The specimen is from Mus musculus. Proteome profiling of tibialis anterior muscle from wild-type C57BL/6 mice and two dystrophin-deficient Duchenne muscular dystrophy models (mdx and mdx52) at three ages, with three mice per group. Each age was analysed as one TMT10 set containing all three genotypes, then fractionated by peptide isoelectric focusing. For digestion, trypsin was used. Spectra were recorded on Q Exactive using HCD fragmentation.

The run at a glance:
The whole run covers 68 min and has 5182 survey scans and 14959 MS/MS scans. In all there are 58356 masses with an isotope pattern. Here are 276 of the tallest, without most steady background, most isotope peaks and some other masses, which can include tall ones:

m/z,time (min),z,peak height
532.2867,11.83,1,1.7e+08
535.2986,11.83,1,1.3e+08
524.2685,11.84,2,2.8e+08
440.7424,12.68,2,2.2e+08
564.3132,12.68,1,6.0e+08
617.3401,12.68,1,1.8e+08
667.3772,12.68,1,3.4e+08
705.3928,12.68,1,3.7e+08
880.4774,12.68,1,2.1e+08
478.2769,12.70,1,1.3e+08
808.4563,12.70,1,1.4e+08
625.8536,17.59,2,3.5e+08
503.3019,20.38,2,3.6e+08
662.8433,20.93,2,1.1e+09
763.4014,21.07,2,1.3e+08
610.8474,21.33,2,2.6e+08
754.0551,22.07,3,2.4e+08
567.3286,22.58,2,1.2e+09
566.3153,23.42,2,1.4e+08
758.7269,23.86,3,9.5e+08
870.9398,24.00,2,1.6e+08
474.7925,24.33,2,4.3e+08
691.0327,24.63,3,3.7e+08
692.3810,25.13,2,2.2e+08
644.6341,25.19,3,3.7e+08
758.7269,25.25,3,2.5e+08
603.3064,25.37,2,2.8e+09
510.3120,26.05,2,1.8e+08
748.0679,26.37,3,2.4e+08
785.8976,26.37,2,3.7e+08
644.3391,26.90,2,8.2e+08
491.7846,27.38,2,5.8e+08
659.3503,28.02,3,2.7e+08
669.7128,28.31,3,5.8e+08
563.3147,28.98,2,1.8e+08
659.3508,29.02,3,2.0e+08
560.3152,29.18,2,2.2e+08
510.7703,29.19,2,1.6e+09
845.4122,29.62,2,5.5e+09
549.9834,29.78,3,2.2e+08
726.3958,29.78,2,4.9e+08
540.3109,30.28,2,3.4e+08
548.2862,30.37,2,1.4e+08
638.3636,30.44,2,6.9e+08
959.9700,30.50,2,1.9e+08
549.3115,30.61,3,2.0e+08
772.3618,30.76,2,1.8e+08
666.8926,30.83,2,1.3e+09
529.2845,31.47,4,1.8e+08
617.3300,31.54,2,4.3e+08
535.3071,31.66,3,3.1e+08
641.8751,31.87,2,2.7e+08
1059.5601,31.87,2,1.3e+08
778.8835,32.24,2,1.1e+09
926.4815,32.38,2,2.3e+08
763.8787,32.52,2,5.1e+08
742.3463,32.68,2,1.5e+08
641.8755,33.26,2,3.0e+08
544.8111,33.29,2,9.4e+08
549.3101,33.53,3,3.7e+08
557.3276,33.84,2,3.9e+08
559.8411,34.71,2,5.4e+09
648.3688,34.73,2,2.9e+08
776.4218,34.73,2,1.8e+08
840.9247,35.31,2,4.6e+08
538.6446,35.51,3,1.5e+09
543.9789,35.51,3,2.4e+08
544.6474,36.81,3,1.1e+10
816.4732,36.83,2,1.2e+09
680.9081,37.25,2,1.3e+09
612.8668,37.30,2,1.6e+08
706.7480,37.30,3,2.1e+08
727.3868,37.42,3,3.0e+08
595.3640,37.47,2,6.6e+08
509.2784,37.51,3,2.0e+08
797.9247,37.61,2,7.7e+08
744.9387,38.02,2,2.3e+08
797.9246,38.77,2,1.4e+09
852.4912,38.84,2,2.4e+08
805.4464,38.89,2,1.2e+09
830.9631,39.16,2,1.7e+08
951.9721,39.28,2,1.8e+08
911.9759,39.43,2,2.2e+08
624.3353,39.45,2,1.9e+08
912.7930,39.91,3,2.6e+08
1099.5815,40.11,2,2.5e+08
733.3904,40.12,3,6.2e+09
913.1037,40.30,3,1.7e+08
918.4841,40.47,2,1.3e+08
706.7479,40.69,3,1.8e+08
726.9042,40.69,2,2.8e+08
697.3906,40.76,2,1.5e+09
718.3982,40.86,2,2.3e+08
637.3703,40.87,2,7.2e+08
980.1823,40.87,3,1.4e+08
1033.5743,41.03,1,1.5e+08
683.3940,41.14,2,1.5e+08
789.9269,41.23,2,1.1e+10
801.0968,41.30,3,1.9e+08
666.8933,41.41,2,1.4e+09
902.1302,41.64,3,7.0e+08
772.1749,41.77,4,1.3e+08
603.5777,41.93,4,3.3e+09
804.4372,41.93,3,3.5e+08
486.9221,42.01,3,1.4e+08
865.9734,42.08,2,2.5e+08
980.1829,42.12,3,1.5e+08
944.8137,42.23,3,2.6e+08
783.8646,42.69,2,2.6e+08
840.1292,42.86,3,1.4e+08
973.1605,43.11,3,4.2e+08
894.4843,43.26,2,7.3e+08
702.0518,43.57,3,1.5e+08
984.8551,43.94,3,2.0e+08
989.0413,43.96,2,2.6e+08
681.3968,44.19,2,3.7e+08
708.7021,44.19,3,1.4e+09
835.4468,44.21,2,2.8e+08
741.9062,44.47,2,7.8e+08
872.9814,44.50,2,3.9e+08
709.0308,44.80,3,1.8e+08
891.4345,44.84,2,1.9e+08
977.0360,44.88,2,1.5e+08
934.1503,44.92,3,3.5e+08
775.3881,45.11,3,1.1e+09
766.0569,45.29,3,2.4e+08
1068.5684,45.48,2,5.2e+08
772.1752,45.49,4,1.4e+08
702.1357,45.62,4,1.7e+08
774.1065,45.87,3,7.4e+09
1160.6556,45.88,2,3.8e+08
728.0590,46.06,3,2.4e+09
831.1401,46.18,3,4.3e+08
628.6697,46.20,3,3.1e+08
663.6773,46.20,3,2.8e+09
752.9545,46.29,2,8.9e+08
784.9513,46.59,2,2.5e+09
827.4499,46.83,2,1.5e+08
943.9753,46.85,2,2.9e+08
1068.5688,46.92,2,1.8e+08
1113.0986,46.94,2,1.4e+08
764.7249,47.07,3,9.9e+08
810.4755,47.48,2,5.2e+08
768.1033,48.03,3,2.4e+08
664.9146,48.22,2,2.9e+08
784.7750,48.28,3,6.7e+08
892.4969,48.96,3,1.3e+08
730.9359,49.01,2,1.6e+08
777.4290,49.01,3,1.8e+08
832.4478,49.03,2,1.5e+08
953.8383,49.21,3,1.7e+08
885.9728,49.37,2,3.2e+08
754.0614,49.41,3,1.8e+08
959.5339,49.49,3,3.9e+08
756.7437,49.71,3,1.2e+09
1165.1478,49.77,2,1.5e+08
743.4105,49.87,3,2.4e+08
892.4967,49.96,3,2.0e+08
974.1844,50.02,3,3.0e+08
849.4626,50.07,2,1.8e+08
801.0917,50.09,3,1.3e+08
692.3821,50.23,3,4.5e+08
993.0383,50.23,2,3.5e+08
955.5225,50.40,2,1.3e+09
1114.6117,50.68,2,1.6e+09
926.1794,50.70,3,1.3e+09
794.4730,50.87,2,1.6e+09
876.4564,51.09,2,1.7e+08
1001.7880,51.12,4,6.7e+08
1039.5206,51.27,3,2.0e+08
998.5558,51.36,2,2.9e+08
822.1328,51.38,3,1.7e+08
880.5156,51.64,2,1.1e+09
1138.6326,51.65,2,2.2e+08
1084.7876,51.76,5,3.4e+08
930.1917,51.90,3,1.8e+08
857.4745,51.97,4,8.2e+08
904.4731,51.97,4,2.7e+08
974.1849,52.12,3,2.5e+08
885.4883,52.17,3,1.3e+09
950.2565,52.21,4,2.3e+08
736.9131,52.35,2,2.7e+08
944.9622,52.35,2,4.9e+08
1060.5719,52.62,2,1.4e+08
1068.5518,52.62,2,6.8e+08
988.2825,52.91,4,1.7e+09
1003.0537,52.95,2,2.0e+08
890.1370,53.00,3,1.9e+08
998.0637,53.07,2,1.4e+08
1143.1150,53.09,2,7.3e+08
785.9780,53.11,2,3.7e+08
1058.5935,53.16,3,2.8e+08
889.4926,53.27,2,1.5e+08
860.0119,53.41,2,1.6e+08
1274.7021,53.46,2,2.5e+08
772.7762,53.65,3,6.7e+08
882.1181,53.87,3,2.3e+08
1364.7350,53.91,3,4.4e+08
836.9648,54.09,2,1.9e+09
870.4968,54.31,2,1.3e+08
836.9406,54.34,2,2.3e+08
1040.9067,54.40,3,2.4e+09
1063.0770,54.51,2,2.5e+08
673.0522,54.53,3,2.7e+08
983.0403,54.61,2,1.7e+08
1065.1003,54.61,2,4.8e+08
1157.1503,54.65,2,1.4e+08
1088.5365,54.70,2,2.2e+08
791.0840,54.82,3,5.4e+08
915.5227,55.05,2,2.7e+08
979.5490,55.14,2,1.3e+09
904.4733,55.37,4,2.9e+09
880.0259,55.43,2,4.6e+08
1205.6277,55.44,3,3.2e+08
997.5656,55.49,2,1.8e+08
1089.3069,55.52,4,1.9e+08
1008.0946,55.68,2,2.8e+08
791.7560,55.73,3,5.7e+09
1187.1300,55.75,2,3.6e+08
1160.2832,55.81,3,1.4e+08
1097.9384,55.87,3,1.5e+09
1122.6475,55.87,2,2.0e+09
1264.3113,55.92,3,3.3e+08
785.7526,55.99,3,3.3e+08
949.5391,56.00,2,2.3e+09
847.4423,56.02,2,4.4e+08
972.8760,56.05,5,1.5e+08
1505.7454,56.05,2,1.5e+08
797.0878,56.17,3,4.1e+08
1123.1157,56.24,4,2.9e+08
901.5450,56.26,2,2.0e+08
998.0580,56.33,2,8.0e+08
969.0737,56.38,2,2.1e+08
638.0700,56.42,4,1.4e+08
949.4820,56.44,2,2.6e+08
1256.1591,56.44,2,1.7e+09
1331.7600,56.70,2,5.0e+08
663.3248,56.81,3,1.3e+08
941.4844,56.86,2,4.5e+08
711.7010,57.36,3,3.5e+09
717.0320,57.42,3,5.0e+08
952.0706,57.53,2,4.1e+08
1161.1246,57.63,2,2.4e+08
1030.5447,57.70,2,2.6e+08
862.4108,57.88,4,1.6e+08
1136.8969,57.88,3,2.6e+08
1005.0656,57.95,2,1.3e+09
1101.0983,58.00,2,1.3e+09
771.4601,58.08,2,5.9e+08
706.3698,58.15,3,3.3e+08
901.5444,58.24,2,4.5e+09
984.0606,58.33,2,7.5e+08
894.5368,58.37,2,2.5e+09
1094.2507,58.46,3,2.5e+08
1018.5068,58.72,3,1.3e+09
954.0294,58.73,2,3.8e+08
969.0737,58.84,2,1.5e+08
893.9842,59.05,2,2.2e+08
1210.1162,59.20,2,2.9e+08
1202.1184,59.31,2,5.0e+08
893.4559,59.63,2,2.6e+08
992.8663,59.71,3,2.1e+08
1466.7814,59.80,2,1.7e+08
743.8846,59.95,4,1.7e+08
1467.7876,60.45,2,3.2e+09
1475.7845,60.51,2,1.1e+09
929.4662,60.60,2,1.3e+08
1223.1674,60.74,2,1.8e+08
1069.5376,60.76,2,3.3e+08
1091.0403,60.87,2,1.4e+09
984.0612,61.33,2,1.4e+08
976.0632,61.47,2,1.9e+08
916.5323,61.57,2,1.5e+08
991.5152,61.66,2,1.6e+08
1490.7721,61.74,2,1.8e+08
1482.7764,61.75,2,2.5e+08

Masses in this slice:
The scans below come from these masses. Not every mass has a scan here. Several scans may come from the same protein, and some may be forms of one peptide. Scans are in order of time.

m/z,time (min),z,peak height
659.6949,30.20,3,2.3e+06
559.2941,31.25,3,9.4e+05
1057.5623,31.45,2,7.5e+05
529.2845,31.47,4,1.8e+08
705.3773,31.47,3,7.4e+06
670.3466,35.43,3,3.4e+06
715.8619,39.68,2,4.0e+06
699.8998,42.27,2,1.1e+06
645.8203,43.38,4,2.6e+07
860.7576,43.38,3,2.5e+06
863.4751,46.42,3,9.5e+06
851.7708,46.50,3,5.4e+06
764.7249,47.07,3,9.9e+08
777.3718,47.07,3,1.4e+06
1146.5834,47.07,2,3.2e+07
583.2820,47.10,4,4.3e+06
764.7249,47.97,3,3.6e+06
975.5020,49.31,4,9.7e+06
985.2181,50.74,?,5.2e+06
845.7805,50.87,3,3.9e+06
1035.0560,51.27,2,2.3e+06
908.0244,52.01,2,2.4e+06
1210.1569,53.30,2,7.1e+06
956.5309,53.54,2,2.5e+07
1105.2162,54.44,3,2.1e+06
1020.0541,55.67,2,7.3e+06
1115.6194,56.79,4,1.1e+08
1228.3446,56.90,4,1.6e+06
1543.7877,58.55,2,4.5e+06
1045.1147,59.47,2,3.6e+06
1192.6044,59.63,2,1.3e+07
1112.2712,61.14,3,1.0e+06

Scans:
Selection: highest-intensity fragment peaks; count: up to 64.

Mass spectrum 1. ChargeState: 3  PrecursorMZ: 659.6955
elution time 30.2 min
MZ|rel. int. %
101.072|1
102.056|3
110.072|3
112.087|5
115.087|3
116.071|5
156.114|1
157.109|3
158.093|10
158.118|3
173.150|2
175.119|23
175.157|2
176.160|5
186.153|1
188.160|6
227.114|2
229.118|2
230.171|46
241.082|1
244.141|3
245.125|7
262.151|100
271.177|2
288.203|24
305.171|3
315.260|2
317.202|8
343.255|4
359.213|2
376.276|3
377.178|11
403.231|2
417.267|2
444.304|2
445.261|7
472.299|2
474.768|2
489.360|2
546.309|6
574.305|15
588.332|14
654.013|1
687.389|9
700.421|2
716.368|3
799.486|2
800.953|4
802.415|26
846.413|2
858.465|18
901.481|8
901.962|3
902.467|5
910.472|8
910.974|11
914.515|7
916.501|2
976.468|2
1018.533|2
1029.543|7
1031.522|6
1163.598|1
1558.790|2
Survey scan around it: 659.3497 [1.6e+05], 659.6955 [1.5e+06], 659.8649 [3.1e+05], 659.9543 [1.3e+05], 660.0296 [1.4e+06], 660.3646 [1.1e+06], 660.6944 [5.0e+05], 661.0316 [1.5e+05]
What each peak is:
101.072,imm Q
102.056,imm E
112.087,imm R-NH3
157.109,y1-H2O
158.093,y1-NH3
175.119,y1
229.118,internal LD
230.171,cleaved tag
244.141,y2-H2O
245.125,y2-NH3
262.151,y2
317.202,b1
377.178,y3
417.267,a2
445.261,b2
474.768,y6(2+)
546.309,a3
574.305,b3
588.332,y8(2+)
654.013,parent-NH3(3+)
687.389,b4
700.421,internal QVK[TMT6plex]D
800.953,b10(2+)
802.415,b5
858.465,b11(2+)
901.481,b6
1029.543,b7
Assignment: [TMT6plex]-SQELDVQVK[TMT6plex]DDSR
Est. probability: 0.99
From: Extended synaptotagmin-1 (Esyt1, Q3U7R1)

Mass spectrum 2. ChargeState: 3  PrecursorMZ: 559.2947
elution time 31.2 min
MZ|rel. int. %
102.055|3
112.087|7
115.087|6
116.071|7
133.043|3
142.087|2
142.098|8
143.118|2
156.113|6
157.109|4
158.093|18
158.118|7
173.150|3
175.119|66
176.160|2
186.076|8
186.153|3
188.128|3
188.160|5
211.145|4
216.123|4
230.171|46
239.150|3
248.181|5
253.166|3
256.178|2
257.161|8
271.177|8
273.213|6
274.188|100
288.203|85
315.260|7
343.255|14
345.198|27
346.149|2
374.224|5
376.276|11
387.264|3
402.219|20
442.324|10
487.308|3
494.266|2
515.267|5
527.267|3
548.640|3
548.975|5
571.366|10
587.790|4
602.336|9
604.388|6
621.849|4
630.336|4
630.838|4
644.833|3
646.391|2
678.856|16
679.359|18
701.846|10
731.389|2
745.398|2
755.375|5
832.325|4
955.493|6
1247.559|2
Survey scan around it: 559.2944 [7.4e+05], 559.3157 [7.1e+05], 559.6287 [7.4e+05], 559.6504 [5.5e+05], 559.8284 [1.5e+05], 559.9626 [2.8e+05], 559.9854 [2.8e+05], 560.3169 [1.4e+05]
What each peak is:
102.055,imm E
112.087,imm R-NH3
133.043,imm C(cam)
157.109,y1-H2O
158.093,y1-NH3
175.119,y1
230.171,cleaved tag
256.178,y2-H2O
257.161,y2-NH3
274.188,y2
315.260,a1
343.255,b1
442.324,b2
571.366,b3
587.790,b8(2+)
701.846,b10(2+)
Assignment: [TMT6plex]-IVEC[Carbamidomethyl]RDDGIDVR
Est. probability: 0.99
From: E3 ubiquitin-protein ligase HECTD3 (Hectd3, Q3U487)

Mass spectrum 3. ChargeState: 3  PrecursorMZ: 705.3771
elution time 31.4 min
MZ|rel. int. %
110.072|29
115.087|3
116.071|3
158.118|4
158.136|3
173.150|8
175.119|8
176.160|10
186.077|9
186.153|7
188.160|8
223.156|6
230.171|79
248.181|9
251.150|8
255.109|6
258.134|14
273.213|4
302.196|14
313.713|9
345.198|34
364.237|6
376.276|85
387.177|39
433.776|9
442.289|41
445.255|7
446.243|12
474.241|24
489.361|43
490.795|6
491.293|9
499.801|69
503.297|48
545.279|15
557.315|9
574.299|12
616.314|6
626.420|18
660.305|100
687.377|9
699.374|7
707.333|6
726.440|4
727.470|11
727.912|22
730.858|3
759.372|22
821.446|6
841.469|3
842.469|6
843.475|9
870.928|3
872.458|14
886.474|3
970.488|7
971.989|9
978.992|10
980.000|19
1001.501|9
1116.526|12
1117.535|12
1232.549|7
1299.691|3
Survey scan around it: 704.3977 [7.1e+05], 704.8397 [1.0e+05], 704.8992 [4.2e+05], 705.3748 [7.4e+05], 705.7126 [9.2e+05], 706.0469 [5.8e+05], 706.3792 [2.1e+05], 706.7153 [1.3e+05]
What each peak is:
110.072,imm H
223.156,internal HI-CO
230.171,cleaved tag
251.150,internal HI
313.713,y3(2+)
345.198,b1
364.237,y4(2+)
376.276,y1
433.776,y5-NH3(2+)
442.289,y5(2+)
446.243,a2
474.241,b2
489.361,y2
490.795,y6-H2O(2+)
491.293,y6-NH3(2+)
499.801,y6(2+)
545.279,b3
557.315,y7(2+)
626.420,y3
660.305,b4
699.374,parent-H2O(3+)
727.470,y4
727.912,y10(2+)
759.372,b5
872.458,b6
1001.501,b7
1116.526,b8
1117.535,b8 13C
Assignment: [TMT6plex]-DEADVLEDDRTHIK[TMT6plex]
Est. probability: 0.99
From: Titin (Ttn, A2ASS6)

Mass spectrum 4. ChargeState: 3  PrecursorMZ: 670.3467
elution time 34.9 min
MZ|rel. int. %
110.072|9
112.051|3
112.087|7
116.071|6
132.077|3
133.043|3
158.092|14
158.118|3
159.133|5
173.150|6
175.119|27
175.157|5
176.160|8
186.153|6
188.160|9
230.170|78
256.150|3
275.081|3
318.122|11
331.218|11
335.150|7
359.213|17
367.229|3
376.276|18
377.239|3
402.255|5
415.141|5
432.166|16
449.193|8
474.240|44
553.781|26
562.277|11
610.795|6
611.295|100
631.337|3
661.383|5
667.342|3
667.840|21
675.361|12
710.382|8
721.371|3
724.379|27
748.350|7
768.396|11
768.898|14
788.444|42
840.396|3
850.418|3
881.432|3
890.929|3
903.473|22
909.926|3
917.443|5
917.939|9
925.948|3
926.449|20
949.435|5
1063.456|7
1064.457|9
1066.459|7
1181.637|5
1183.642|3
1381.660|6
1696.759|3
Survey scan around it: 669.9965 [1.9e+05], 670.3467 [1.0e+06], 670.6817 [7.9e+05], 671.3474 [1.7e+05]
What each peak is:
112.087,imm R-NH3
133.043,imm C(cam)
158.092,y1-NH3
175.119,y1
230.170,cleaved tag
275.081,internal NC[Carbamidomethyl]
318.122,y2-NH3
331.218,a1
335.150,y2
359.213,b1
432.166,y3-NH3
449.193,y3
474.240,b2
553.781,b5(2+)
562.277,y4
611.295,b6(2+)
667.840,b7(2+)
675.361,y5
724.379,b8(2+)
748.350,internal DC[Carbamidomethyl]K[TMT6plex]D
768.396,y10(2+)
768.898,y10(2+) 13C
788.444,y6
903.473,y7
Assignment: [TMT6plex]-EDC[Carbamidomethyl]K[TMT6plex]DDILINC[Carbamidomethyl]R
Est. probability: 0.99
From: DDB1- and CUL4-associated factor 6 (Dcaf6, Q9DC22)

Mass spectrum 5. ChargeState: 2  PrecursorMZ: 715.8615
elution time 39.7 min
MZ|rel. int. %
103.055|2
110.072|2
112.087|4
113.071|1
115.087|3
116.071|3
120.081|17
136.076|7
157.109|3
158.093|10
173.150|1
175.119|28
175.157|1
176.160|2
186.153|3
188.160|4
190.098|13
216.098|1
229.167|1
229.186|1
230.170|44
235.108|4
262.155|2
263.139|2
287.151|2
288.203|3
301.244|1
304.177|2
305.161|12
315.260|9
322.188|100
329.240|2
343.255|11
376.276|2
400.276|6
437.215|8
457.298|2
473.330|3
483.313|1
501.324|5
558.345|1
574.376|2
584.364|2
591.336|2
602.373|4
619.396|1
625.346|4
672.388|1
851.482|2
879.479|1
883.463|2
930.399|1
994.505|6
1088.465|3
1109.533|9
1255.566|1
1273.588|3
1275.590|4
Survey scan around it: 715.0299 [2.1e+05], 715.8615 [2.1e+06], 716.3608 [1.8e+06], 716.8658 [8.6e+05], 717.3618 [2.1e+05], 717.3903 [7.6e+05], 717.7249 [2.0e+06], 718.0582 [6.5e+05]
What each peak is:
112.087,imm R-NH3
120.081,imm F
136.076,imm Y
157.109,y1-H2O
158.093,y1-NH3
175.119,y1
216.098,internal TN
230.170,cleaved tag
304.177,y2-H2O
305.161,y2-NH3
315.260,a1
322.188,y2
343.255,b1
400.276,b2
437.215,y3
473.330,a3
483.313,b3-H2O
501.324,b3
574.376,a4
584.364,b4-H2O
602.373,b4
851.482,a6
879.479,b6
930.399,y7
994.505,b7
1088.465,y9
1109.533,b8
Assignment: [TMT6plex]-LGTTNYDDFR
Est. probability: 0.99
From: Stonin-2 (Ston2, Q8BZ60)

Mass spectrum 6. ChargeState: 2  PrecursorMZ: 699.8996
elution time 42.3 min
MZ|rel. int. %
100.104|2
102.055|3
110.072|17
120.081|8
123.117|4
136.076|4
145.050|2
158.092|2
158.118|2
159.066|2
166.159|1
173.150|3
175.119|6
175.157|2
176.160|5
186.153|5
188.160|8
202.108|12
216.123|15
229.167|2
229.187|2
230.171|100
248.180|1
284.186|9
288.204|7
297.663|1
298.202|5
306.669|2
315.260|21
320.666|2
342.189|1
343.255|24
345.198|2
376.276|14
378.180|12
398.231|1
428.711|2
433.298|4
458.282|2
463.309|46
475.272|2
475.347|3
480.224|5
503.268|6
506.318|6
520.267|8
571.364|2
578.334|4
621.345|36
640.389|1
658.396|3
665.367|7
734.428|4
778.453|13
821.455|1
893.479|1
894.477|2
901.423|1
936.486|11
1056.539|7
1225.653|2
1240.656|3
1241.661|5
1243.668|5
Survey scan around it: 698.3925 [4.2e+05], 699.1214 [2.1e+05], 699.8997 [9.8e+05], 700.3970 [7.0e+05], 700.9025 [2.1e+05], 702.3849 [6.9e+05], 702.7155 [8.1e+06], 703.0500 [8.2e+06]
What each peak is:
136.076,imm Y
230.171,cleaved tag
315.260,a1
343.255,b1
376.276,y1
463.309,y2
506.318,b2
520.267,y7-NH3(2+)
578.334,y3
621.345,b3
665.367,y4
734.428,b4
778.453,y5
821.455,b5
893.479,y6
936.486,b6
1056.539,y7
Assignment: [TMT6plex]-IYDLSDSK[TMT6plex]
Est. probability: 0.99
From: Testis-expressed protein 2 (Tex2, Q6ZPJ0)

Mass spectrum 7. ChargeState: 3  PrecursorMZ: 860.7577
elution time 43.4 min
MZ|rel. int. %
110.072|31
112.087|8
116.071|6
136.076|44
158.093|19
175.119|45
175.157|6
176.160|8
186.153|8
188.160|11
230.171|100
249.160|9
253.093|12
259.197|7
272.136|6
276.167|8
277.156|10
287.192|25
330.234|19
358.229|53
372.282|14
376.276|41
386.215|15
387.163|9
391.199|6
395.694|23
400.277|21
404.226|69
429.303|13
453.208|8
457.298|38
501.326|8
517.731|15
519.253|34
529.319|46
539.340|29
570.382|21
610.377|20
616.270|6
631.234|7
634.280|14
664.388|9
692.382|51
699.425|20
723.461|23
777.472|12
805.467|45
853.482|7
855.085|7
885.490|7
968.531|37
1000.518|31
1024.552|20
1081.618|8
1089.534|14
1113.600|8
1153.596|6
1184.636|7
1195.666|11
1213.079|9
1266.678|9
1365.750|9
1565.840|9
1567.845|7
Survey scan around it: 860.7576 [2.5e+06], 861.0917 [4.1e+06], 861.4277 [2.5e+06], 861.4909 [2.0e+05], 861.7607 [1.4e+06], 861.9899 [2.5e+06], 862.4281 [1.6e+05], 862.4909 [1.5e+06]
What each peak is:
110.072,imm H
112.087,imm R-NH3
136.076,imm Y
158.093,y1-NH3
175.119,y1
230.171,cleaved tag
249.160,internal YL-CO
253.093,internal HD
259.197,a1
272.136,internal DR
276.167,y2
277.156,internal YL
287.192,b1
372.282,a2
386.215,y3-H2O
387.163,internal DRD
391.199,internal YLN
395.694,y6(2+)
400.277,b2
404.226,y3
453.208,y7(2+)
501.326,a3
517.731,y8(2+)
519.253,y4
529.319,b3
616.270,y5-H2O
634.280,y5
664.388,a4
692.382,b4
777.472,a5
805.467,b5
855.085,parent-NH3(3+)
968.531,b6
1081.618,b7
1195.666,b8
Assignment: [TMT6plex]-GLEYLYLNVHDEDRDDQTR
Est. probability: 0.99
From: Cytoplasmic dynein 1 light intermediate chain 1 (Dync1li1, Q8R1Q8)

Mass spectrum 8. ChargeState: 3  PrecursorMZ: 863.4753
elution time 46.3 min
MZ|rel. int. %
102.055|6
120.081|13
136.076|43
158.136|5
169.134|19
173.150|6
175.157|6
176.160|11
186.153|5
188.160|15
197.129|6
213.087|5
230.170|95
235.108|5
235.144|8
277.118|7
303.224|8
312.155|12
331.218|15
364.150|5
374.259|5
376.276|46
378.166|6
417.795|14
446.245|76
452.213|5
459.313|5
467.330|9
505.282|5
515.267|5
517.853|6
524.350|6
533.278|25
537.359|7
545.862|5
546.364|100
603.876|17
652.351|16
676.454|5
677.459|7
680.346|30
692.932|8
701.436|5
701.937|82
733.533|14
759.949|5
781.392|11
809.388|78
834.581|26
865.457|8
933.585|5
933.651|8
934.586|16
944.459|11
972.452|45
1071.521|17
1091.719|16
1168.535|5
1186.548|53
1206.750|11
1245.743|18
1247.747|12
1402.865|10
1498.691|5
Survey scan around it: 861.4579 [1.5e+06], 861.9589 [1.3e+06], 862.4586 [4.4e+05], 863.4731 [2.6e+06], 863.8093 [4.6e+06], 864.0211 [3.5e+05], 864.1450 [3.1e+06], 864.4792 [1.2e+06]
What each peak is:
102.055,imm E
120.081,imm F
136.076,imm Y
169.134,internal PV-CO
197.129,internal PV
213.087,internal DP
230.170,cleaved tag
235.108,internal SF
277.118,internal FE
303.224,a1
312.155,internal VDP
331.218,b1
364.150,internal SFE
376.276,y1
378.166,internal YVD
417.795,y3(2+)
446.245,b2
459.313,internal TK[TMT6plex]
467.330,y4(2+)
505.282,a3
515.267,b3-H2O
517.853,y5(2+)
533.278,b3
537.359,y6-H2O(2+)
546.364,y6(2+)
603.876,y7(2+)
652.351,a4
680.346,b4
692.932,y9-H2O(2+)
701.937,y9(2+)
733.533,y2
781.392,a5
809.388,b5
834.581,y3
933.651,y4
944.459,a6
972.452,b6
1071.521,b7
1091.719,y6
1168.535,b8-H2O
1186.548,b8
1206.750,y7
1402.865,y9
Assignment: [TMT6plex]-TDSFEYVDPVDGTVTK[TMT6plex]K[TMT6plex]
Est. probability: 0.99
From: Phosphoglucomutase-like protein 5 (Pgm5, Q8BZF8)

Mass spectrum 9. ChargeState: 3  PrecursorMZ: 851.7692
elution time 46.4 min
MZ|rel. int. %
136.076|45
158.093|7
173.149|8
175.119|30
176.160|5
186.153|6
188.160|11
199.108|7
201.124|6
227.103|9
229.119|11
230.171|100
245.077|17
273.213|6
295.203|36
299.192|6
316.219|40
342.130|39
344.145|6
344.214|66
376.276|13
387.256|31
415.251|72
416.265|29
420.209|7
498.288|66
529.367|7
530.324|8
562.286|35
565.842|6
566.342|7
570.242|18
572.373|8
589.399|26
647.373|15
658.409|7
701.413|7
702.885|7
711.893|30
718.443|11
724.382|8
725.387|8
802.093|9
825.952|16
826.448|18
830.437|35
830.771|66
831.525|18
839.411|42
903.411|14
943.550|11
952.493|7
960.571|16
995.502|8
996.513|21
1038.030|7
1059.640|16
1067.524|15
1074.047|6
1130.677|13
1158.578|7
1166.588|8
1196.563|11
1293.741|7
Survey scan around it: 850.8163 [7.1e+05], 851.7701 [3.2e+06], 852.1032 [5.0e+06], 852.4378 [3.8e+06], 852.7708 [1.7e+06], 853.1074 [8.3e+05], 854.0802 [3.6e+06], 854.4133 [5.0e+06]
What each peak is:
136.076,imm Y
158.093,y1-NH3
175.119,y1
199.108,internal PE-CO
201.124,internal DI-CO
227.103,internal PE
229.119,internal DI
230.171,cleaved tag
245.077,internal ED
295.203,y3(2+)
316.219,a1
342.130,internal PED
344.145,internal DID
344.214,b1
387.256,a2
415.251,b2
416.265,y5(2+)
498.288,b3-CH4SO
530.324,y7(2+)
562.286,b3
565.842,y8(2+)
566.342,y8(2+) 13C
570.242,internal PEDID
572.373,y3-NH3
589.399,y3
647.373,y9(2+)
701.413,y4-NH3
702.885,y10-H2O(2+)
711.893,y10(2+)
718.443,y4
724.382,b5-CH4SO
825.952,y12(2+)
826.448,y12(2+) 13C
830.437,parent-CH4SO(3+)
830.771,parent-CH4SO(3+) 13C
831.525,y5
839.411,b6-CH4SO
903.411,b6
943.550,y6-NH3
952.493,b7-CH4SO
960.571,y6
996.513,y15(2+)
1059.640,y7
1067.524,b8-CH4SO
1130.677,y8
1196.563,b9-CH4SO
1293.741,y9
Assignment: [TMT6plex]-NAM[Oxidation]PEDIDEYAVEIEGK[TMT6plex]R
Est. probability: 0.99
From: Titin (Ttn, A2ASS6)

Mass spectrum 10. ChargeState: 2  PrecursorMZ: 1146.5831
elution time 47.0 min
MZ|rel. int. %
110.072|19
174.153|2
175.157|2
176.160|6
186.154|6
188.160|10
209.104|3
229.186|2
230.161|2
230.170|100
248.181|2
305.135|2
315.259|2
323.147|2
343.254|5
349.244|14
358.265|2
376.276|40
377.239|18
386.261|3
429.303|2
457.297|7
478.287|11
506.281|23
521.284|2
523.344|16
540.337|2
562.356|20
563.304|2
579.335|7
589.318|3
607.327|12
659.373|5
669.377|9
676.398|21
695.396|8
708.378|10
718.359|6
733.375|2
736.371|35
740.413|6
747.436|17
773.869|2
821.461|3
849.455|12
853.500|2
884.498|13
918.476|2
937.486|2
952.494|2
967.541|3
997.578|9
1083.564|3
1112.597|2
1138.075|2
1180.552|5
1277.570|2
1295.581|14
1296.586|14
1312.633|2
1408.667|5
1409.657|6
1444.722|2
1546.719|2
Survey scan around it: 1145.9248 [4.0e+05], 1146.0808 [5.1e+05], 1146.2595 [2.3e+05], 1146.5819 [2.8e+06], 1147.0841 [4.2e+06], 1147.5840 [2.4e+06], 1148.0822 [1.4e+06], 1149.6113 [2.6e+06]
What each peak is:
110.072,imm H
209.104,internal HA
230.170,cleaved tag
323.147,internal HAN
349.244,a1
358.265,y1-H2O
376.276,y1
377.239,b1
478.287,a2
506.281,b2
562.356,y2
579.335,a3
589.318,b3-H2O
607.327,b3
659.373,y3-NH3
676.398,y3
708.378,a4
718.359,b4-H2O
736.371,b4
747.436,y4
821.461,a5
849.455,b5
884.498,y5
918.476,b6-H2O
997.578,y6
1112.597,y7
1138.075,parent-NH3(2+)
1180.552,b8
1277.570,b9-H2O
1295.581,b9
1296.586,b9 13C
1408.667,b10
Assignment: [TMT6plex]-FETEISEDDIHANWK[TMT6plex]
Est. probability: 0.99
From: Titin (Ttn, A2ASS6)

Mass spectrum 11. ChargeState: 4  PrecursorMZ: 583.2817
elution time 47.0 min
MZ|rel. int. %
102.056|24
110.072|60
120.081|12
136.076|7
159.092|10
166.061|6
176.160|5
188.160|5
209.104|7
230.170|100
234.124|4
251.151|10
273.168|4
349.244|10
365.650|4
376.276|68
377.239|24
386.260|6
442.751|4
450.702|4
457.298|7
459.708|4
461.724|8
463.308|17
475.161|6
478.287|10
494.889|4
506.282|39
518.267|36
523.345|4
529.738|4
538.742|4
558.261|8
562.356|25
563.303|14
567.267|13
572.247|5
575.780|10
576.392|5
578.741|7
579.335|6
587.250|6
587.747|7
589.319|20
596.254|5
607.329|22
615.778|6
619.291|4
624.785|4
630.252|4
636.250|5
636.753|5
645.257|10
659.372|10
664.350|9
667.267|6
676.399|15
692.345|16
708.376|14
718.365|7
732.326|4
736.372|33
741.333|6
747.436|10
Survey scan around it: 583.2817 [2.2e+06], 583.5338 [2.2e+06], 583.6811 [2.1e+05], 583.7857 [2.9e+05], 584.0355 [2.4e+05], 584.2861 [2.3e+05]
Relative to scan 10, this peptide measures about 37.95 Da heavier. Recurring here: scan 10's b1, b2, b3, b4, y1, y2, y3 and y4.
What each peak is:
102.056,imm E
110.072,imm H
120.081,imm F
159.092,imm W
209.104,internal HA
230.170,cleaved tag
251.151,internal IH
273.168,y2-NH3(2+)
349.244,a1
376.276,y1
377.239,b1
442.751,y5(2+)
475.161,internal D[Cation:Ca]IHA
478.287,a2
506.282,b2
562.356,y2
567.267,y7-NH3(2+)
575.780,y7(2+)
579.335,a3
589.319,b3-H2O
607.329,b3
624.785,y8-NH3(2+)
659.372,y3-NH3
676.399,y3
708.376,a4
718.365,b4-H2O
732.326,y10-H2O(2+)
736.372,b4
741.333,y10(2+)
747.436,y4
Assignment: [TMT6plex]-FETEISEDDIHANWK[TMT6plex] plus a calcium ion in place of two protons (+37.947 Da), site not determined
Est. probability: 0.90
From: Titin (Ttn, A2ASS6)

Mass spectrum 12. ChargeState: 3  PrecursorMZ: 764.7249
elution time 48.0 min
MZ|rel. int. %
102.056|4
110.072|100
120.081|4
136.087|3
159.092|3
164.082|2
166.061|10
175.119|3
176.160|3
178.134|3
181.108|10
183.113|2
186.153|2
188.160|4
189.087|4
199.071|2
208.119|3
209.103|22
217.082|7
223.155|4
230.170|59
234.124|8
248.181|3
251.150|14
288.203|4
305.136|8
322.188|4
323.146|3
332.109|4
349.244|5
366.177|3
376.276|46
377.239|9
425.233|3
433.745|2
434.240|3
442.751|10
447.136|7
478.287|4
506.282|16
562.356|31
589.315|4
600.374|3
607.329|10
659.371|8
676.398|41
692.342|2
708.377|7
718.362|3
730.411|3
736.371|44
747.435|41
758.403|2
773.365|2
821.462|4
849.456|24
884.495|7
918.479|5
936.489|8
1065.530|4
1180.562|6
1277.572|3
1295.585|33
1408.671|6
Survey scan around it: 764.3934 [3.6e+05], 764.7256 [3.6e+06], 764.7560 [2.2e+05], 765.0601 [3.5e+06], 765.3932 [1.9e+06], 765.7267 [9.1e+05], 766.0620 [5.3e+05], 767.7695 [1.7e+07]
The same neutral mass as scan 10, in a different charge state. Recurring here: that scan's b8, b9, b10, y1, y2, y3, y4 and y5.
What each peak is:
102.056,imm E
110.072,imm H
120.081,imm F
159.092,imm W
181.108,internal HA-CO
189.087,internal SE-CO
199.071,internal SE-H2O
209.103,internal HA
217.082,internal SE
223.155,internal IH-CO
230.170,cleaved tag
251.150,internal IH
322.188,internal IHA
323.146,internal HAN
332.109,internal SED
349.244,a1
366.177,internal DIH
376.276,y1
377.239,b1
434.240,y5-NH3(2+)
442.751,y5(2+)
447.136,internal SEDD
478.287,a2
506.282,b2
562.356,y2
589.315,b3-H2O
607.329,b3
659.371,y3-NH3
676.398,y3
708.377,a4
718.362,b4-H2O
730.411,y4-NH3
736.371,b4
747.435,y4
773.365,b11(2+)
821.462,a5
849.456,b5
884.495,y5
918.479,b6-H2O
936.489,b6
1065.530,b7
1180.562,b8
1277.572,b9-H2O
1295.585,b9
1408.671,b10
Assignment: [TMT6plex]-FETEISEDDIHANWK[TMT6plex]
Est. probability: 0.99
From: Titin (Ttn, A2ASS6)

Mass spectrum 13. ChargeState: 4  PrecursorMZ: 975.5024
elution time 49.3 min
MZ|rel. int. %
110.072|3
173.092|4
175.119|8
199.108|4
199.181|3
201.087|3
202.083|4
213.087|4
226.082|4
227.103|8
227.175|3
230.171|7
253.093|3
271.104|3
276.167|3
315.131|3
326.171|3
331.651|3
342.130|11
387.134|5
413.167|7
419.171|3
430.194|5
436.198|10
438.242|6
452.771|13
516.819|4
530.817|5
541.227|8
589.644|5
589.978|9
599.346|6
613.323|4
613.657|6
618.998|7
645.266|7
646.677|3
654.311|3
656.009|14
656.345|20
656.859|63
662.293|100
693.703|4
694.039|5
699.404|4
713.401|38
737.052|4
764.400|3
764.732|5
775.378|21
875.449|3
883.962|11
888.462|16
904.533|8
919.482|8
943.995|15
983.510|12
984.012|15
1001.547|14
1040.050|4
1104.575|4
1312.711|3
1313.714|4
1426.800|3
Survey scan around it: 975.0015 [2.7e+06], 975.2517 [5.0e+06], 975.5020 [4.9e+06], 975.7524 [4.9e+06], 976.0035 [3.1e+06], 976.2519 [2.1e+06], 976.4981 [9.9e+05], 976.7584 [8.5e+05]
What each peak is:
110.072,imm H
173.092,internal TA
175.119,y1
199.108,internal PE-CO
199.181,internal II-CO
201.087,internal AE
202.083,internal NS
227.103,internal PE
227.175,internal II
230.171,cleaved tag
253.093,internal HD
276.167,y2
315.131,internal DAQ
326.171,internal DIP
331.651,y5(2+)
342.130,internal PED
387.134,internal PEC[Carbamidomethyl]
413.167,internal PEDA
419.171,y3-NH3
436.198,y3
438.242,b8(3+)
452.771,b4(2+)
530.817,b6(2+)
541.227,internal PEDAQ
589.644,b12(3+)
589.978,b12(3+) 13C
599.346,b7(2+)
613.323,b13(3+)
613.657,b13(3+) 13C
645.266,y5-NH3
654.311,internal PEDAQL
656.009,b14(3+)
656.345,b14(3+) 13C
656.859,b8(2+)
662.293,y5
693.703,b15(3+)
694.039,b15(3+) 13C
713.401,b9(2+)
775.378,y6
875.449,b12-NH3(2+)
883.962,b12(2+)
888.462,y7
904.533,b4
919.482,b13(2+)
983.510,b14(2+)
984.012,b14(2+) 13C
1001.547,y8
1040.050,b15(2+)
1104.575,b16(2+)
1312.711,b8
1313.714,b8 13C
Assignment: [TMT6plex]-AMK[TMT6plex]DGVHDIPEDAQLETAENSSVIIIPEC[Carbamidomethyl]TR as its M+2 isotope
Est. probability: 0.95
From: Titin (Ttn, A2ASS6)

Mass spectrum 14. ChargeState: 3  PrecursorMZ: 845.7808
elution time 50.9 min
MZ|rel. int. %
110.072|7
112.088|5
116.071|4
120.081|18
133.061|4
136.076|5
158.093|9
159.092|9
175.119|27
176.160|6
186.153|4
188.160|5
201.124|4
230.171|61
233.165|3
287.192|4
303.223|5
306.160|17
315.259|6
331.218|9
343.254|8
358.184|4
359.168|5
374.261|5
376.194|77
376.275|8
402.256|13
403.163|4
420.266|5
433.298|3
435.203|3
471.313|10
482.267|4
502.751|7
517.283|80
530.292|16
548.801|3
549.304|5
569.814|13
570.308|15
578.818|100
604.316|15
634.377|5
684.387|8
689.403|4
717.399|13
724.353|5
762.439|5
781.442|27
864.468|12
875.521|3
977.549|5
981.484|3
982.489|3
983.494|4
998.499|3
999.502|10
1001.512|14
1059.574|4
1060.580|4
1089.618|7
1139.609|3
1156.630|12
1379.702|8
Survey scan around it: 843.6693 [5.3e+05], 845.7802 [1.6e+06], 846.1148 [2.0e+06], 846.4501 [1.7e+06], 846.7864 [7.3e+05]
What each peak is:
112.088,imm R-NH3
120.081,imm F
158.093,y1-NH3
159.092,imm W
175.119,y1
201.124,internal SI
230.171,cleaved tag
303.223,a1
331.218,b1
358.184,y4-H2O
359.168,y4-NH3
374.261,a2
376.194,y4
402.256,b2
403.163,internal TWD
517.283,b3
530.292,y8(2+)
569.814,y9-H2O(2+)
570.308,y9-NH3(2+)
578.818,y9(2+)
604.316,b4
684.387,internal PK[TMT6plex]ND
689.403,a5
717.399,b5
781.442,internal PPK[TMT6plex]ND
864.468,b6
977.549,b7
1001.512,y16-NH3(2+)
1059.574,y8
1060.580,b8-H2O
1139.609,y9-NH3
1156.630,y9
1379.702,b10
Assignment: [TMT6plex]-TAN[Deamidated]SIFLTWDPPK[TMT6plex]NDGGSR
Est. probability: 0.99
From: Titin (Ttn, A2ASS6)

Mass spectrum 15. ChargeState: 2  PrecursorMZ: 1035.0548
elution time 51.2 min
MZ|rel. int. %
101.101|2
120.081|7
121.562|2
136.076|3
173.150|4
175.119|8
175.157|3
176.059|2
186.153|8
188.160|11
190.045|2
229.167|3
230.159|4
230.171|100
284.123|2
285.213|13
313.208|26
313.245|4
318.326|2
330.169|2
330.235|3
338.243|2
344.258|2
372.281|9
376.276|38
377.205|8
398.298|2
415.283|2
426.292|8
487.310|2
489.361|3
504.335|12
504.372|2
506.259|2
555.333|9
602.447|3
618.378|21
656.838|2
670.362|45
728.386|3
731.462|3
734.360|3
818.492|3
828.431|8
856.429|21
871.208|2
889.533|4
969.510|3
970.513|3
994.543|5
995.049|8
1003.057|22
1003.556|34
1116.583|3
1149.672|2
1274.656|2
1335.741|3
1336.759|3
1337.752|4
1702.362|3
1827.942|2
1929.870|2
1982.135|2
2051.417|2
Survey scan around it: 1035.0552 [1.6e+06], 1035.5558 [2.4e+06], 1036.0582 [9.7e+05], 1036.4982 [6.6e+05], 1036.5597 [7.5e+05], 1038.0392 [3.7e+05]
What each peak is:
120.081,imm F
230.171,cleaved tag
376.276,y1
377.205,b1
426.292,b2-CH4SO
487.310,y2-NH3
504.335,y2
555.333,b3-CH4SO
618.378,y3
670.362,b4-CH4SO
731.462,y4
734.360,b4
818.492,y5
856.429,b6-CH4SO
889.533,y6
969.510,b7-CH4SO
970.513,b7-CH4SO 13C
1003.057,parent-CH4SO(2+)
1003.556,parent-CH4SO(2+) 13C
1116.583,b8-CH4SO
1335.741,y10
Assignment: [TMT6plex]-M[Oxidation]IEDGEIFASINQK[TMT6plex]
Est. probability: 0.99
From: COP9 signalosome complex subunit 3 (Cops3, O88543)

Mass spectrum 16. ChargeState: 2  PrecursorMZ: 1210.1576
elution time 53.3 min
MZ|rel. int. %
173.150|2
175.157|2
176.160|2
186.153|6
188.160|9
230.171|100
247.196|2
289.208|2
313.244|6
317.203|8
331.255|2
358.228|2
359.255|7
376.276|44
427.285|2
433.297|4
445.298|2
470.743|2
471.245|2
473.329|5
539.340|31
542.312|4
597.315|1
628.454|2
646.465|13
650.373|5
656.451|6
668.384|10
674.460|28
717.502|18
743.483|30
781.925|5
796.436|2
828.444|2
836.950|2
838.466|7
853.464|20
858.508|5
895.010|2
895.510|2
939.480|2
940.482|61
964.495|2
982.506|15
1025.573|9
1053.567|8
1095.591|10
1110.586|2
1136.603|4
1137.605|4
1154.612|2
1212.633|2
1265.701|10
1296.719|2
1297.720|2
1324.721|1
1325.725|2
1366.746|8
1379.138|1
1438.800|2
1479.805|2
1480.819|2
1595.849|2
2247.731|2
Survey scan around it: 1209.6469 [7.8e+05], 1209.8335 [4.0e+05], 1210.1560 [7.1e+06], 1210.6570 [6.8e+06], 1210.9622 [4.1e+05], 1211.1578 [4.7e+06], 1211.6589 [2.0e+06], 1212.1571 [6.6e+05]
What each peak is:
230.171,cleaved tag
289.208,a1
317.203,b1
376.276,y1
539.340,y2
597.315,b7-H2O(2+)
646.465,a2
650.373,y3-H2O
656.451,b2-H2O
668.384,y3
674.460,b2
796.436,y4
853.464,y5
940.482,b4
964.495,y6-H2O
982.506,y6
1025.573,a5
1053.567,b5
1095.591,y7
1136.603,b6-H2O
1137.605,b6-H2O 13C
1154.612,b6
1265.701,y9
1296.719,a8
1297.720,a8 13C
1324.721,b8
1325.725,b8 13C
1366.746,y10
Assignment: [TMT6plex]-SK[TMT6plex]C[Trioxidation]DITGLIEGQEYK[TMT6plex]
Est. probability: 0.90
From: Titin (Ttn, A2ASS6)

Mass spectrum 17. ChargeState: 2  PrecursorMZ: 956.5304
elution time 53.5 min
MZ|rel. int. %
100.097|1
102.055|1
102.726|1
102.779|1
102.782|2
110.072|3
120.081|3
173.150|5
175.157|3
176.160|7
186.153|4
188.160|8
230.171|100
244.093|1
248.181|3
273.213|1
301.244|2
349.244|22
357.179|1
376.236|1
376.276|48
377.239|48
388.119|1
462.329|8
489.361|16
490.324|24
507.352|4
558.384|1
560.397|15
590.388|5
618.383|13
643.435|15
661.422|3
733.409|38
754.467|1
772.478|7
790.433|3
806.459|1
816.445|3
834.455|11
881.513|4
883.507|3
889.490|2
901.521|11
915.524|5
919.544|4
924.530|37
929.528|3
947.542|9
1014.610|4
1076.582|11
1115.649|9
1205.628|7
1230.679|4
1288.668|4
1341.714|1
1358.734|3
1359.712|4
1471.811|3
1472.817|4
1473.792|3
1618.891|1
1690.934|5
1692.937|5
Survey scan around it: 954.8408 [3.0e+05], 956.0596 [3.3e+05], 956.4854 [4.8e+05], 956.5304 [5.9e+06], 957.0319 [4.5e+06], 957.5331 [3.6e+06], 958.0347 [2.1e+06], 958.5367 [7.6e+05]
What each peak is:
102.055,imm E
120.081,imm F
230.171,cleaved tag
244.093,internal QD
349.244,a1
357.179,internal LQD
376.276,y1
377.239,b1
462.329,a2
489.361,y2
490.324,b2
560.397,y3
590.388,a3
618.383,b3
643.435,y4-CH4SO
733.409,b4
772.478,y5-CH4SO
806.459,a5
816.445,b5-H2O
834.455,b5
901.521,y6-CH4SO
919.544,a6
924.530,parent-CH4SO(2+)
929.528,b6-H2O
947.542,b6
1014.610,y7-CH4SO
1076.582,b7
1115.649,y8-CH4SO
1205.628,b8
1230.679,y9-CH4SO
1288.668,b9-CH4SO
1358.734,y10-CH4SO
Assignment: [TMT6plex]-FLQDTIEEM[Oxidation]ALK[TMT6plex]
Est. probability: 0.99
From: Mitochondrial proton/calcium exchanger protein (Letm1, Q9Z2I0)

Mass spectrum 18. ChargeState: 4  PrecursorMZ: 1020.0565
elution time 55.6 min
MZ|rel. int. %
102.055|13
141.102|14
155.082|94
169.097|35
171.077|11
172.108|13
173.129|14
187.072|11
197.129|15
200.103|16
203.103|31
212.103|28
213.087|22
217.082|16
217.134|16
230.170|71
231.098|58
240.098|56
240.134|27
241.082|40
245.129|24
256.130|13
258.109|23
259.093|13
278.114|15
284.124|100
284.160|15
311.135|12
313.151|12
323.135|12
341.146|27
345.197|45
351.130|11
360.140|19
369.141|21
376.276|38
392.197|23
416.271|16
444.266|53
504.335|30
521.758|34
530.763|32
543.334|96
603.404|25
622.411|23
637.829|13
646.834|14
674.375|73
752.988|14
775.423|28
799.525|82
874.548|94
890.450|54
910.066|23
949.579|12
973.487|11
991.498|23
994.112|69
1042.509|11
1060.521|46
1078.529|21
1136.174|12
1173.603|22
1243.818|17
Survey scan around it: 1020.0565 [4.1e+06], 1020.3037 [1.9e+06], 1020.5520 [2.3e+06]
What each peak is:
102.055,imm E
141.102,internal PA-CO
155.082,internal GP
169.097,internal PA
172.108,internal QA-CO
187.072,internal GE
197.129,internal PV
200.103,internal QA
203.103,internal TE-CO
212.103,internal GPG
213.087,internal TE-H2O
217.082,internal TD
217.134,internal PF-CO
230.170,cleaved tag
231.098,internal TE
240.098,internal EQ-H2O
240.134,internal PAA
241.082,internal EE-H2O
245.129,internal PF
258.109,internal EQ
259.093,internal EE
284.124,internal PGE
341.146,internal GPGE
345.197,b1
360.140,internal TEE
376.276,y1
392.197,internal PFF
416.271,a2
444.266,b2
504.335,y2
543.334,b3
603.404,y3
622.411,y7(2+)
674.375,b4
775.423,b5
799.525,y5
874.548,y11(2+)
890.450,b6
910.066,y12(2+)
973.487,b7-H2O
991.498,b7
994.112,y14(2+)
1060.521,b8-H2O
1078.529,b8
1173.603,b9-H2O
1243.818,y7
Assignment: [TMT6plex]-DVVMTDTSITEEQAGPGEPAAPFFISK[TMT6plex]PVVQK[TMT6plex] as its M+1 isotope
Est. probability: 0.99
From: Titin (Ttn, A2ASS6)

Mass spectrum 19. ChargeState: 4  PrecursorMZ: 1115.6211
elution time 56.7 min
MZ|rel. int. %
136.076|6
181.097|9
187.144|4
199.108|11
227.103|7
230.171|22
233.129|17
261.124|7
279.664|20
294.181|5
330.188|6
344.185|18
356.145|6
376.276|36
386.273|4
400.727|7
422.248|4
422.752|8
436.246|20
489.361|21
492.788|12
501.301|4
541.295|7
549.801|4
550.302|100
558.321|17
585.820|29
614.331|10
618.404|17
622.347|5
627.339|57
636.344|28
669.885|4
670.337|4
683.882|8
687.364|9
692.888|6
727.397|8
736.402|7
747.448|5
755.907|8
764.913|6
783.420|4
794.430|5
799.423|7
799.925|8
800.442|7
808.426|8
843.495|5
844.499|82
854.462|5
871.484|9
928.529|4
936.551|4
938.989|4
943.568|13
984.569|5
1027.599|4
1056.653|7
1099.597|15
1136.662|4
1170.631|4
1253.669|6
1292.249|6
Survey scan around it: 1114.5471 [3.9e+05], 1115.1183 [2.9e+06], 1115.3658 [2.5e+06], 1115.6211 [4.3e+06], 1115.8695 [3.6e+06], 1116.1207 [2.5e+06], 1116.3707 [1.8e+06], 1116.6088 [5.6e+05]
What each peak is:
136.076,imm Y
181.097,internal PT-H2O
199.108,internal PT
227.103,internal PE
230.171,cleaved tag
233.129,internal PY-CO
261.124,internal PY
279.664,b3(2+)
344.185,b4(2+)
356.145,internal PEE
376.276,y1
386.273,b1
400.727,b5(2+)
422.752,y5(2+)
436.246,b6(2+)
489.361,y2
492.788,b7(2+)
541.295,b3-NH3
550.302,b8(2+)
558.321,b3
585.820,b9(2+)
618.404,y3
627.339,b10-H2O(2+)
636.344,b10(2+)
670.337,b4-NH3
683.882,b11-H2O(2+)
687.364,b4
692.888,b11(2+)
727.397,b12-H2O(2+)
736.402,b12(2+)
747.448,y4
755.907,b13-H2O(2+)
764.913,b13(2+)
783.420,b5-NH3
799.423,b14-H2O(2+)
799.925,b14-H2O(2+) 13C
800.442,b5
808.426,b14(2+)
843.495,a6
844.499,y5
854.462,b6-NH3
871.484,b6
943.568,y6
984.569,b7
1056.653,y7
1099.597,b8
1170.631,b9
1253.669,b10-H2O
Assignment: [TMT6plex]-RGDEIALDATISGSPYPTITWIK[TMT6plex]DENVIVPEEIK[TMT6plex] as its M+2 isotope
Est. probability: 0.95
From: Titin (Ttn, A2ASS6)

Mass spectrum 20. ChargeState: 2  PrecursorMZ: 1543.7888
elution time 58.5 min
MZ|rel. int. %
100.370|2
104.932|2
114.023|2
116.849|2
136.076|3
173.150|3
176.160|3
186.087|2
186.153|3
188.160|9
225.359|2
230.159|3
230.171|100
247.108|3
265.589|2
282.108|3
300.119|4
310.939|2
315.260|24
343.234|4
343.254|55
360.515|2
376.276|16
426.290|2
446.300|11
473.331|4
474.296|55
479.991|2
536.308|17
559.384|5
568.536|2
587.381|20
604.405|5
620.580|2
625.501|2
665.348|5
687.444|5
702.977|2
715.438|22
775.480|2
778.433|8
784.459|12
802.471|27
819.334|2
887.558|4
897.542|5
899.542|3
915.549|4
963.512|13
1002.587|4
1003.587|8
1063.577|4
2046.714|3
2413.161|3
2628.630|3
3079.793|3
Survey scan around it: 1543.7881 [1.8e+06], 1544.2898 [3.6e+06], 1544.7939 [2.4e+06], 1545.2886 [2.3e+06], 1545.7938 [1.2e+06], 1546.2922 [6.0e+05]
What each peak is:
136.076,imm Y
186.087,internal GQ
230.171,cleaved tag
282.108,internal PSD-H2O
300.119,internal PSD
315.260,a1
343.254,b1
376.276,y1
446.300,a2
474.296,b2
536.308,y2
559.384,a3
587.381,b3
665.348,y3
687.444,a4
715.438,b4
778.433,y4
784.459,b5-H2O
802.471,b5
887.558,a6
897.542,b6-H2O
915.549,b6
963.512,y6
1002.587,b7
Assignment: [TMT6plex]-LMLQSISPSDAGEYTAMVGQLEC[Carbamidomethyl]K[TMT6plex]
Est. probability: 0.99
From: Titin (Ttn, A2ASS6)

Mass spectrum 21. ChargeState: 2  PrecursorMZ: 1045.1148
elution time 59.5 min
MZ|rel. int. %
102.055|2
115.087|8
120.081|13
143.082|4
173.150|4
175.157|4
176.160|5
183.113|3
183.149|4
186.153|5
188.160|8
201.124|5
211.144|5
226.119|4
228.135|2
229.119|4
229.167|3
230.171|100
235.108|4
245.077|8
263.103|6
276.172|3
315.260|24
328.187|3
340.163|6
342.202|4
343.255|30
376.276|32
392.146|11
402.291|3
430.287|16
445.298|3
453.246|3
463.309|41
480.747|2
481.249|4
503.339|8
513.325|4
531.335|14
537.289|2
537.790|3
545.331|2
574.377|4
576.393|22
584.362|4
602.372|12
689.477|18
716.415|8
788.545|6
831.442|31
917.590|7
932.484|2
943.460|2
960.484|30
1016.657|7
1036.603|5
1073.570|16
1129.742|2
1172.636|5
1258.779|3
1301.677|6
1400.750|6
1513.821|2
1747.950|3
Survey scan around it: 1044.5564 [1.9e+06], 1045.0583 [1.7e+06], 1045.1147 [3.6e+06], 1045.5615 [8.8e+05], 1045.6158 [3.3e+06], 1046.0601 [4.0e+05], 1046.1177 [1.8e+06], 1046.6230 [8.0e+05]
What each peak is:
102.055,imm E
183.113,internal LS-H2O
201.124,internal LS
229.119,internal VE
230.171,cleaved tag
245.077,internal DE
315.260,a1
328.187,internal VEV
342.202,internal EIV
343.255,b1
376.276,y1
402.291,a2
430.287,b2
445.298,y2-H2O
463.309,y2
503.339,a3
513.325,b3-H2O
531.335,b3
574.377,a4
576.393,y3
584.362,b4-H2O
602.372,b4
689.477,y4
716.415,b5
788.545,y5
831.442,b6
917.590,y6
932.484,a7
943.460,b7-NH3
960.484,b7
1016.657,y7
1036.603,parent-NH3(2+)
1073.570,b8
1129.742,y8
1172.636,b9
1258.779,y9
1301.677,b10
1400.750,b11
1513.821,b12
Assignment: [TMT6plex]-LSTANDEIVEVLLSK[TMT6plex]
Est. probability: 0.99
From: Regulator of MON1-CCZ1 complex (Rmc1, Q8VC42)

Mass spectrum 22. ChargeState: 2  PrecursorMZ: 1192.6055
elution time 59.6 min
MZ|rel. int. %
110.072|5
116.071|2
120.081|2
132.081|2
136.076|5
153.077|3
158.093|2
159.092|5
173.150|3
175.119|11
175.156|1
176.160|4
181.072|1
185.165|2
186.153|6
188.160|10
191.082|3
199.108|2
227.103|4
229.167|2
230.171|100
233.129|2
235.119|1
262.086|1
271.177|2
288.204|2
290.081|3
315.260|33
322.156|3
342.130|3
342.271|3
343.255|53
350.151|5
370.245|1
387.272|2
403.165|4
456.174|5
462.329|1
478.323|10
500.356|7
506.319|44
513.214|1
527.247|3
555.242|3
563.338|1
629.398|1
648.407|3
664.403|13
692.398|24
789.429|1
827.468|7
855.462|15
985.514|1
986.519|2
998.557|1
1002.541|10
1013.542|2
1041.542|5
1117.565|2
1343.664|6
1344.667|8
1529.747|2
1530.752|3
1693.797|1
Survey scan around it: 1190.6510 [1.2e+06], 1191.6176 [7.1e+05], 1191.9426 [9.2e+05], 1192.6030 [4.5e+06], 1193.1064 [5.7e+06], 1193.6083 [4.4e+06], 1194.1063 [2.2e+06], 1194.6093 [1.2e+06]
What each peak is:
136.076,imm Y
158.093,y1-NH3
159.092,imm W
175.119,y1
199.108,internal PE-CO
227.103,internal PE
230.171,cleaved tag
262.086,internal C[Carbamidomethyl]E-CO
271.177,y2-NH3
288.204,y2
290.081,internal C[Carbamidomethyl]E
315.260,a1
322.156,internal YW-CO
342.130,internal PED
343.255,b1
350.151,internal YW
370.245,y3-NH3
387.272,y3
403.165,internal C[Carbamidomethyl]EL
456.174,internal PEDN
478.323,a2
500.356,y4
506.319,b2
513.214,internal YWY
555.242,internal PEDNV
629.398,y5
664.403,a3
692.398,b3
789.429,y6
827.468,a4
855.462,b4
985.514,y8-NH3
986.519,y8-NH3 13C
1002.541,y8
1013.542,a5
1041.542,b5
1117.565,y9
1343.664,y11
1344.667,y11 13C
1529.747,y12
1530.752,y12 13C
Assignment: [TMT6plex]-IYWYWPEDNVC[Carbamidomethyl]ELVIR
Est. probability: 0.99
From: Titin (Ttn, A2ASS6)

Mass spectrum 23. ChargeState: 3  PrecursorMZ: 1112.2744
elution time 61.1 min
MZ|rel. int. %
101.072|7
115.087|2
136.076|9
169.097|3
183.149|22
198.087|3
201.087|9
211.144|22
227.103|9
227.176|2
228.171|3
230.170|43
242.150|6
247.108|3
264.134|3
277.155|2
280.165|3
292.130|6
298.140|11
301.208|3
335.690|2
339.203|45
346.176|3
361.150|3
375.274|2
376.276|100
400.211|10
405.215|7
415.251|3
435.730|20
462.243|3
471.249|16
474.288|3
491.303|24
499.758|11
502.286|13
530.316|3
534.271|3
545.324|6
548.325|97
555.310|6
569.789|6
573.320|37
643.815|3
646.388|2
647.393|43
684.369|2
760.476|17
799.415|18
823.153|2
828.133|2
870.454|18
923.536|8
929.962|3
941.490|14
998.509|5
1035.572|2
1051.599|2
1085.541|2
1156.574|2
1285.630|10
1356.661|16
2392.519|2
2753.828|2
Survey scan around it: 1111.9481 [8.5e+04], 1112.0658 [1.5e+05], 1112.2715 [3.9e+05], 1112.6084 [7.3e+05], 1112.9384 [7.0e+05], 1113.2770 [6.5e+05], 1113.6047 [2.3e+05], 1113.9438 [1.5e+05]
What each peak is:
101.072,imm Q
136.076,imm Y
169.097,internal AP
183.149,internal PL-CO
201.087,internal EA
211.144,internal PL
227.103,internal PE
227.176,internal LL
230.170,cleaved tag
242.150,internal LQ
264.134,internal QY-CO
277.155,internal YL
292.130,internal QY
298.140,internal APE
301.208,b1
339.203,internal PLQ
376.276,y1
405.215,internal LQY
415.251,b3
474.288,a4
491.303,y2
502.286,b4
530.316,y3-H2O
545.324,a5
548.325,y3
555.310,b5-H2O
573.320,b5
647.393,y4
760.476,y5
799.415,b7
870.454,b8
923.536,y6
941.490,b9
998.509,b10
1051.599,y7
1085.541,b11
1156.574,b12
1285.630,b13
1356.661,b14
Assignment: [TMT6plex]-AGGSAPEAAGSAEAPLQYSLLLQYLVGDK[TMT6plex]
Est. probability: 0.99
From: Mitochondrial import inner membrane translocase subunit Tim22 (Timm22, Q9CQ85)

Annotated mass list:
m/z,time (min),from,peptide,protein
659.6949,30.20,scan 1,[TMT6plex]-SQELDVQVK[TMT6plex]DDSR,Esyt1
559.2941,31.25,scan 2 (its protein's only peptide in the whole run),[TMT6plex]-IVEC[Carbamidomethyl]RDDGIDVR,Hectd3 (rests on one peptide)
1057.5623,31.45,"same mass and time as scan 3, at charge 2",[TMT6plex]-DEADVLEDDRTHIK[TMT6plex],Ttn
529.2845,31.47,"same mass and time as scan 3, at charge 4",[TMT6plex]-DEADVLEDDRTHIK[TMT6plex],Ttn
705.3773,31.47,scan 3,[TMT6plex]-DEADVLEDDRTHIK[TMT6plex],Ttn
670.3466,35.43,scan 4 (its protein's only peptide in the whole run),[TMT6plex]-EDC[Carbamidomethyl]K[TMT6plex]DDILINC[Carbamidomethyl]R,Dcaf6 (rests on one peptide)
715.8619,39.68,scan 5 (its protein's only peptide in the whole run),[TMT6plex]-LGTTNYDDFR,Ston2 (rests on one peptide)
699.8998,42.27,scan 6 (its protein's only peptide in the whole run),[TMT6plex]-IYDLSDSK[TMT6plex],Tex2 (rests on one peptide)
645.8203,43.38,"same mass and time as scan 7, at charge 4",[TMT6plex]-GLEYLYLNVHDEDRDDQTR,Dync1li1
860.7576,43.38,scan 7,[TMT6plex]-GLEYLYLNVHDEDRDDQTR,Dync1li1
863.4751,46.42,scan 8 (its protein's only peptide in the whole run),[TMT6plex]-TDSFEYVDPVDGTVTK[TMT6plex]K[TMT6plex],Pgm5 (rests on one peptide)
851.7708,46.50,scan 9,[TMT6plex]-NAM[Oxidation]PEDIDEYAVEIEGK[TMT6plex]R,Ttn
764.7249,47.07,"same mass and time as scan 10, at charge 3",[TMT6plex]-FETEISEDDIHANWK[TMT6plex],Ttn
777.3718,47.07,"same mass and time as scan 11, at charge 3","[TMT6plex]-FETEISEDDIHANWK[TMT6plex] plus a calcium ion in place of two protons (+37.947 Da), site not determined",Ttn
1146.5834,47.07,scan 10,[TMT6plex]-FETEISEDDIHANWK[TMT6plex],Ttn
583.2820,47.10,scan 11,"[TMT6plex]-FETEISEDDIHANWK[TMT6plex], carrying a calcium ion in place of two protons (+37.947 Da) at an undetermined site",Ttn
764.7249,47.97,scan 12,[TMT6plex]-FETEISEDDIHANWK[TMT6plex],Ttn
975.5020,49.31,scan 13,[TMT6plex]-AMK[TMT6plex]DGVHDIPEDAQLETAENSSVIIIPEC[Carbamidomethyl]TR as its M+2 isotope,Ttn
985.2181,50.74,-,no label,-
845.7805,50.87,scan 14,[TMT6plex]-TAN[Deamidated]SIFLTWDPPK[TMT6plex]NDGGSR,Ttn
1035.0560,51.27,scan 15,[TMT6plex]-M[Oxidation]IEDGEIFASINQK[TMT6plex],Cops3
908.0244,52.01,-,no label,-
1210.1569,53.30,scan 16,[TMT6plex]-SK[TMT6plex]C[Trioxidation]DITGLIEGQEYK[TMT6plex],Ttn
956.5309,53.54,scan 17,[TMT6plex]-FLQDTIEEM[Oxidation]ALK[TMT6plex],Letm1
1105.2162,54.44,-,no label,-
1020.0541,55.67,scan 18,[TMT6plex]-DVVMTDTSITEEQAGPGEPAAPFFISK[TMT6plex]PVVQK[TMT6plex] as its M+1 isotope,Ttn
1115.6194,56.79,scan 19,[TMT6plex]-RGDEIALDATISGSPYPTITWIK[TMT6plex]DENVIVPEEIK[TMT6plex] as its M+2 isotope,Ttn
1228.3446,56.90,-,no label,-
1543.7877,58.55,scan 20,[TMT6plex]-LMLQSISPSDAGEYTAMVGQLEC[Carbamidomethyl]K[TMT6plex],Ttn
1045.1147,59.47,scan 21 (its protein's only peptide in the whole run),[TMT6plex]-LSTANDEIVEVLLSK[TMT6plex],Rmc1 (rests on one peptide)
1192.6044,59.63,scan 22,[TMT6plex]-IYWYWPEDNVC[Carbamidomethyl]ELVIR,Ttn
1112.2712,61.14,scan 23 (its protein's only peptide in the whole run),[TMT6plex]-AGGSAPEAAGSAEAPLQYSLLLQYLVGDK[TMT6plex],Timm22 (rests on one peptide)

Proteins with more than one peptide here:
- Scans 3, 9, 10, 11, 12, 13, 14, 16, 18, 19, 20 and 22: 10 peptides of Titin (Ttn, A2ASS6). These scans cover residues 1063-1094, 2130-2145, 2857-2880, 13157-13174, 13915-13929, 15389-15407, 16482-16515, 17041-17055, 17642-17672 and 18644-18657 of its 35213 residues.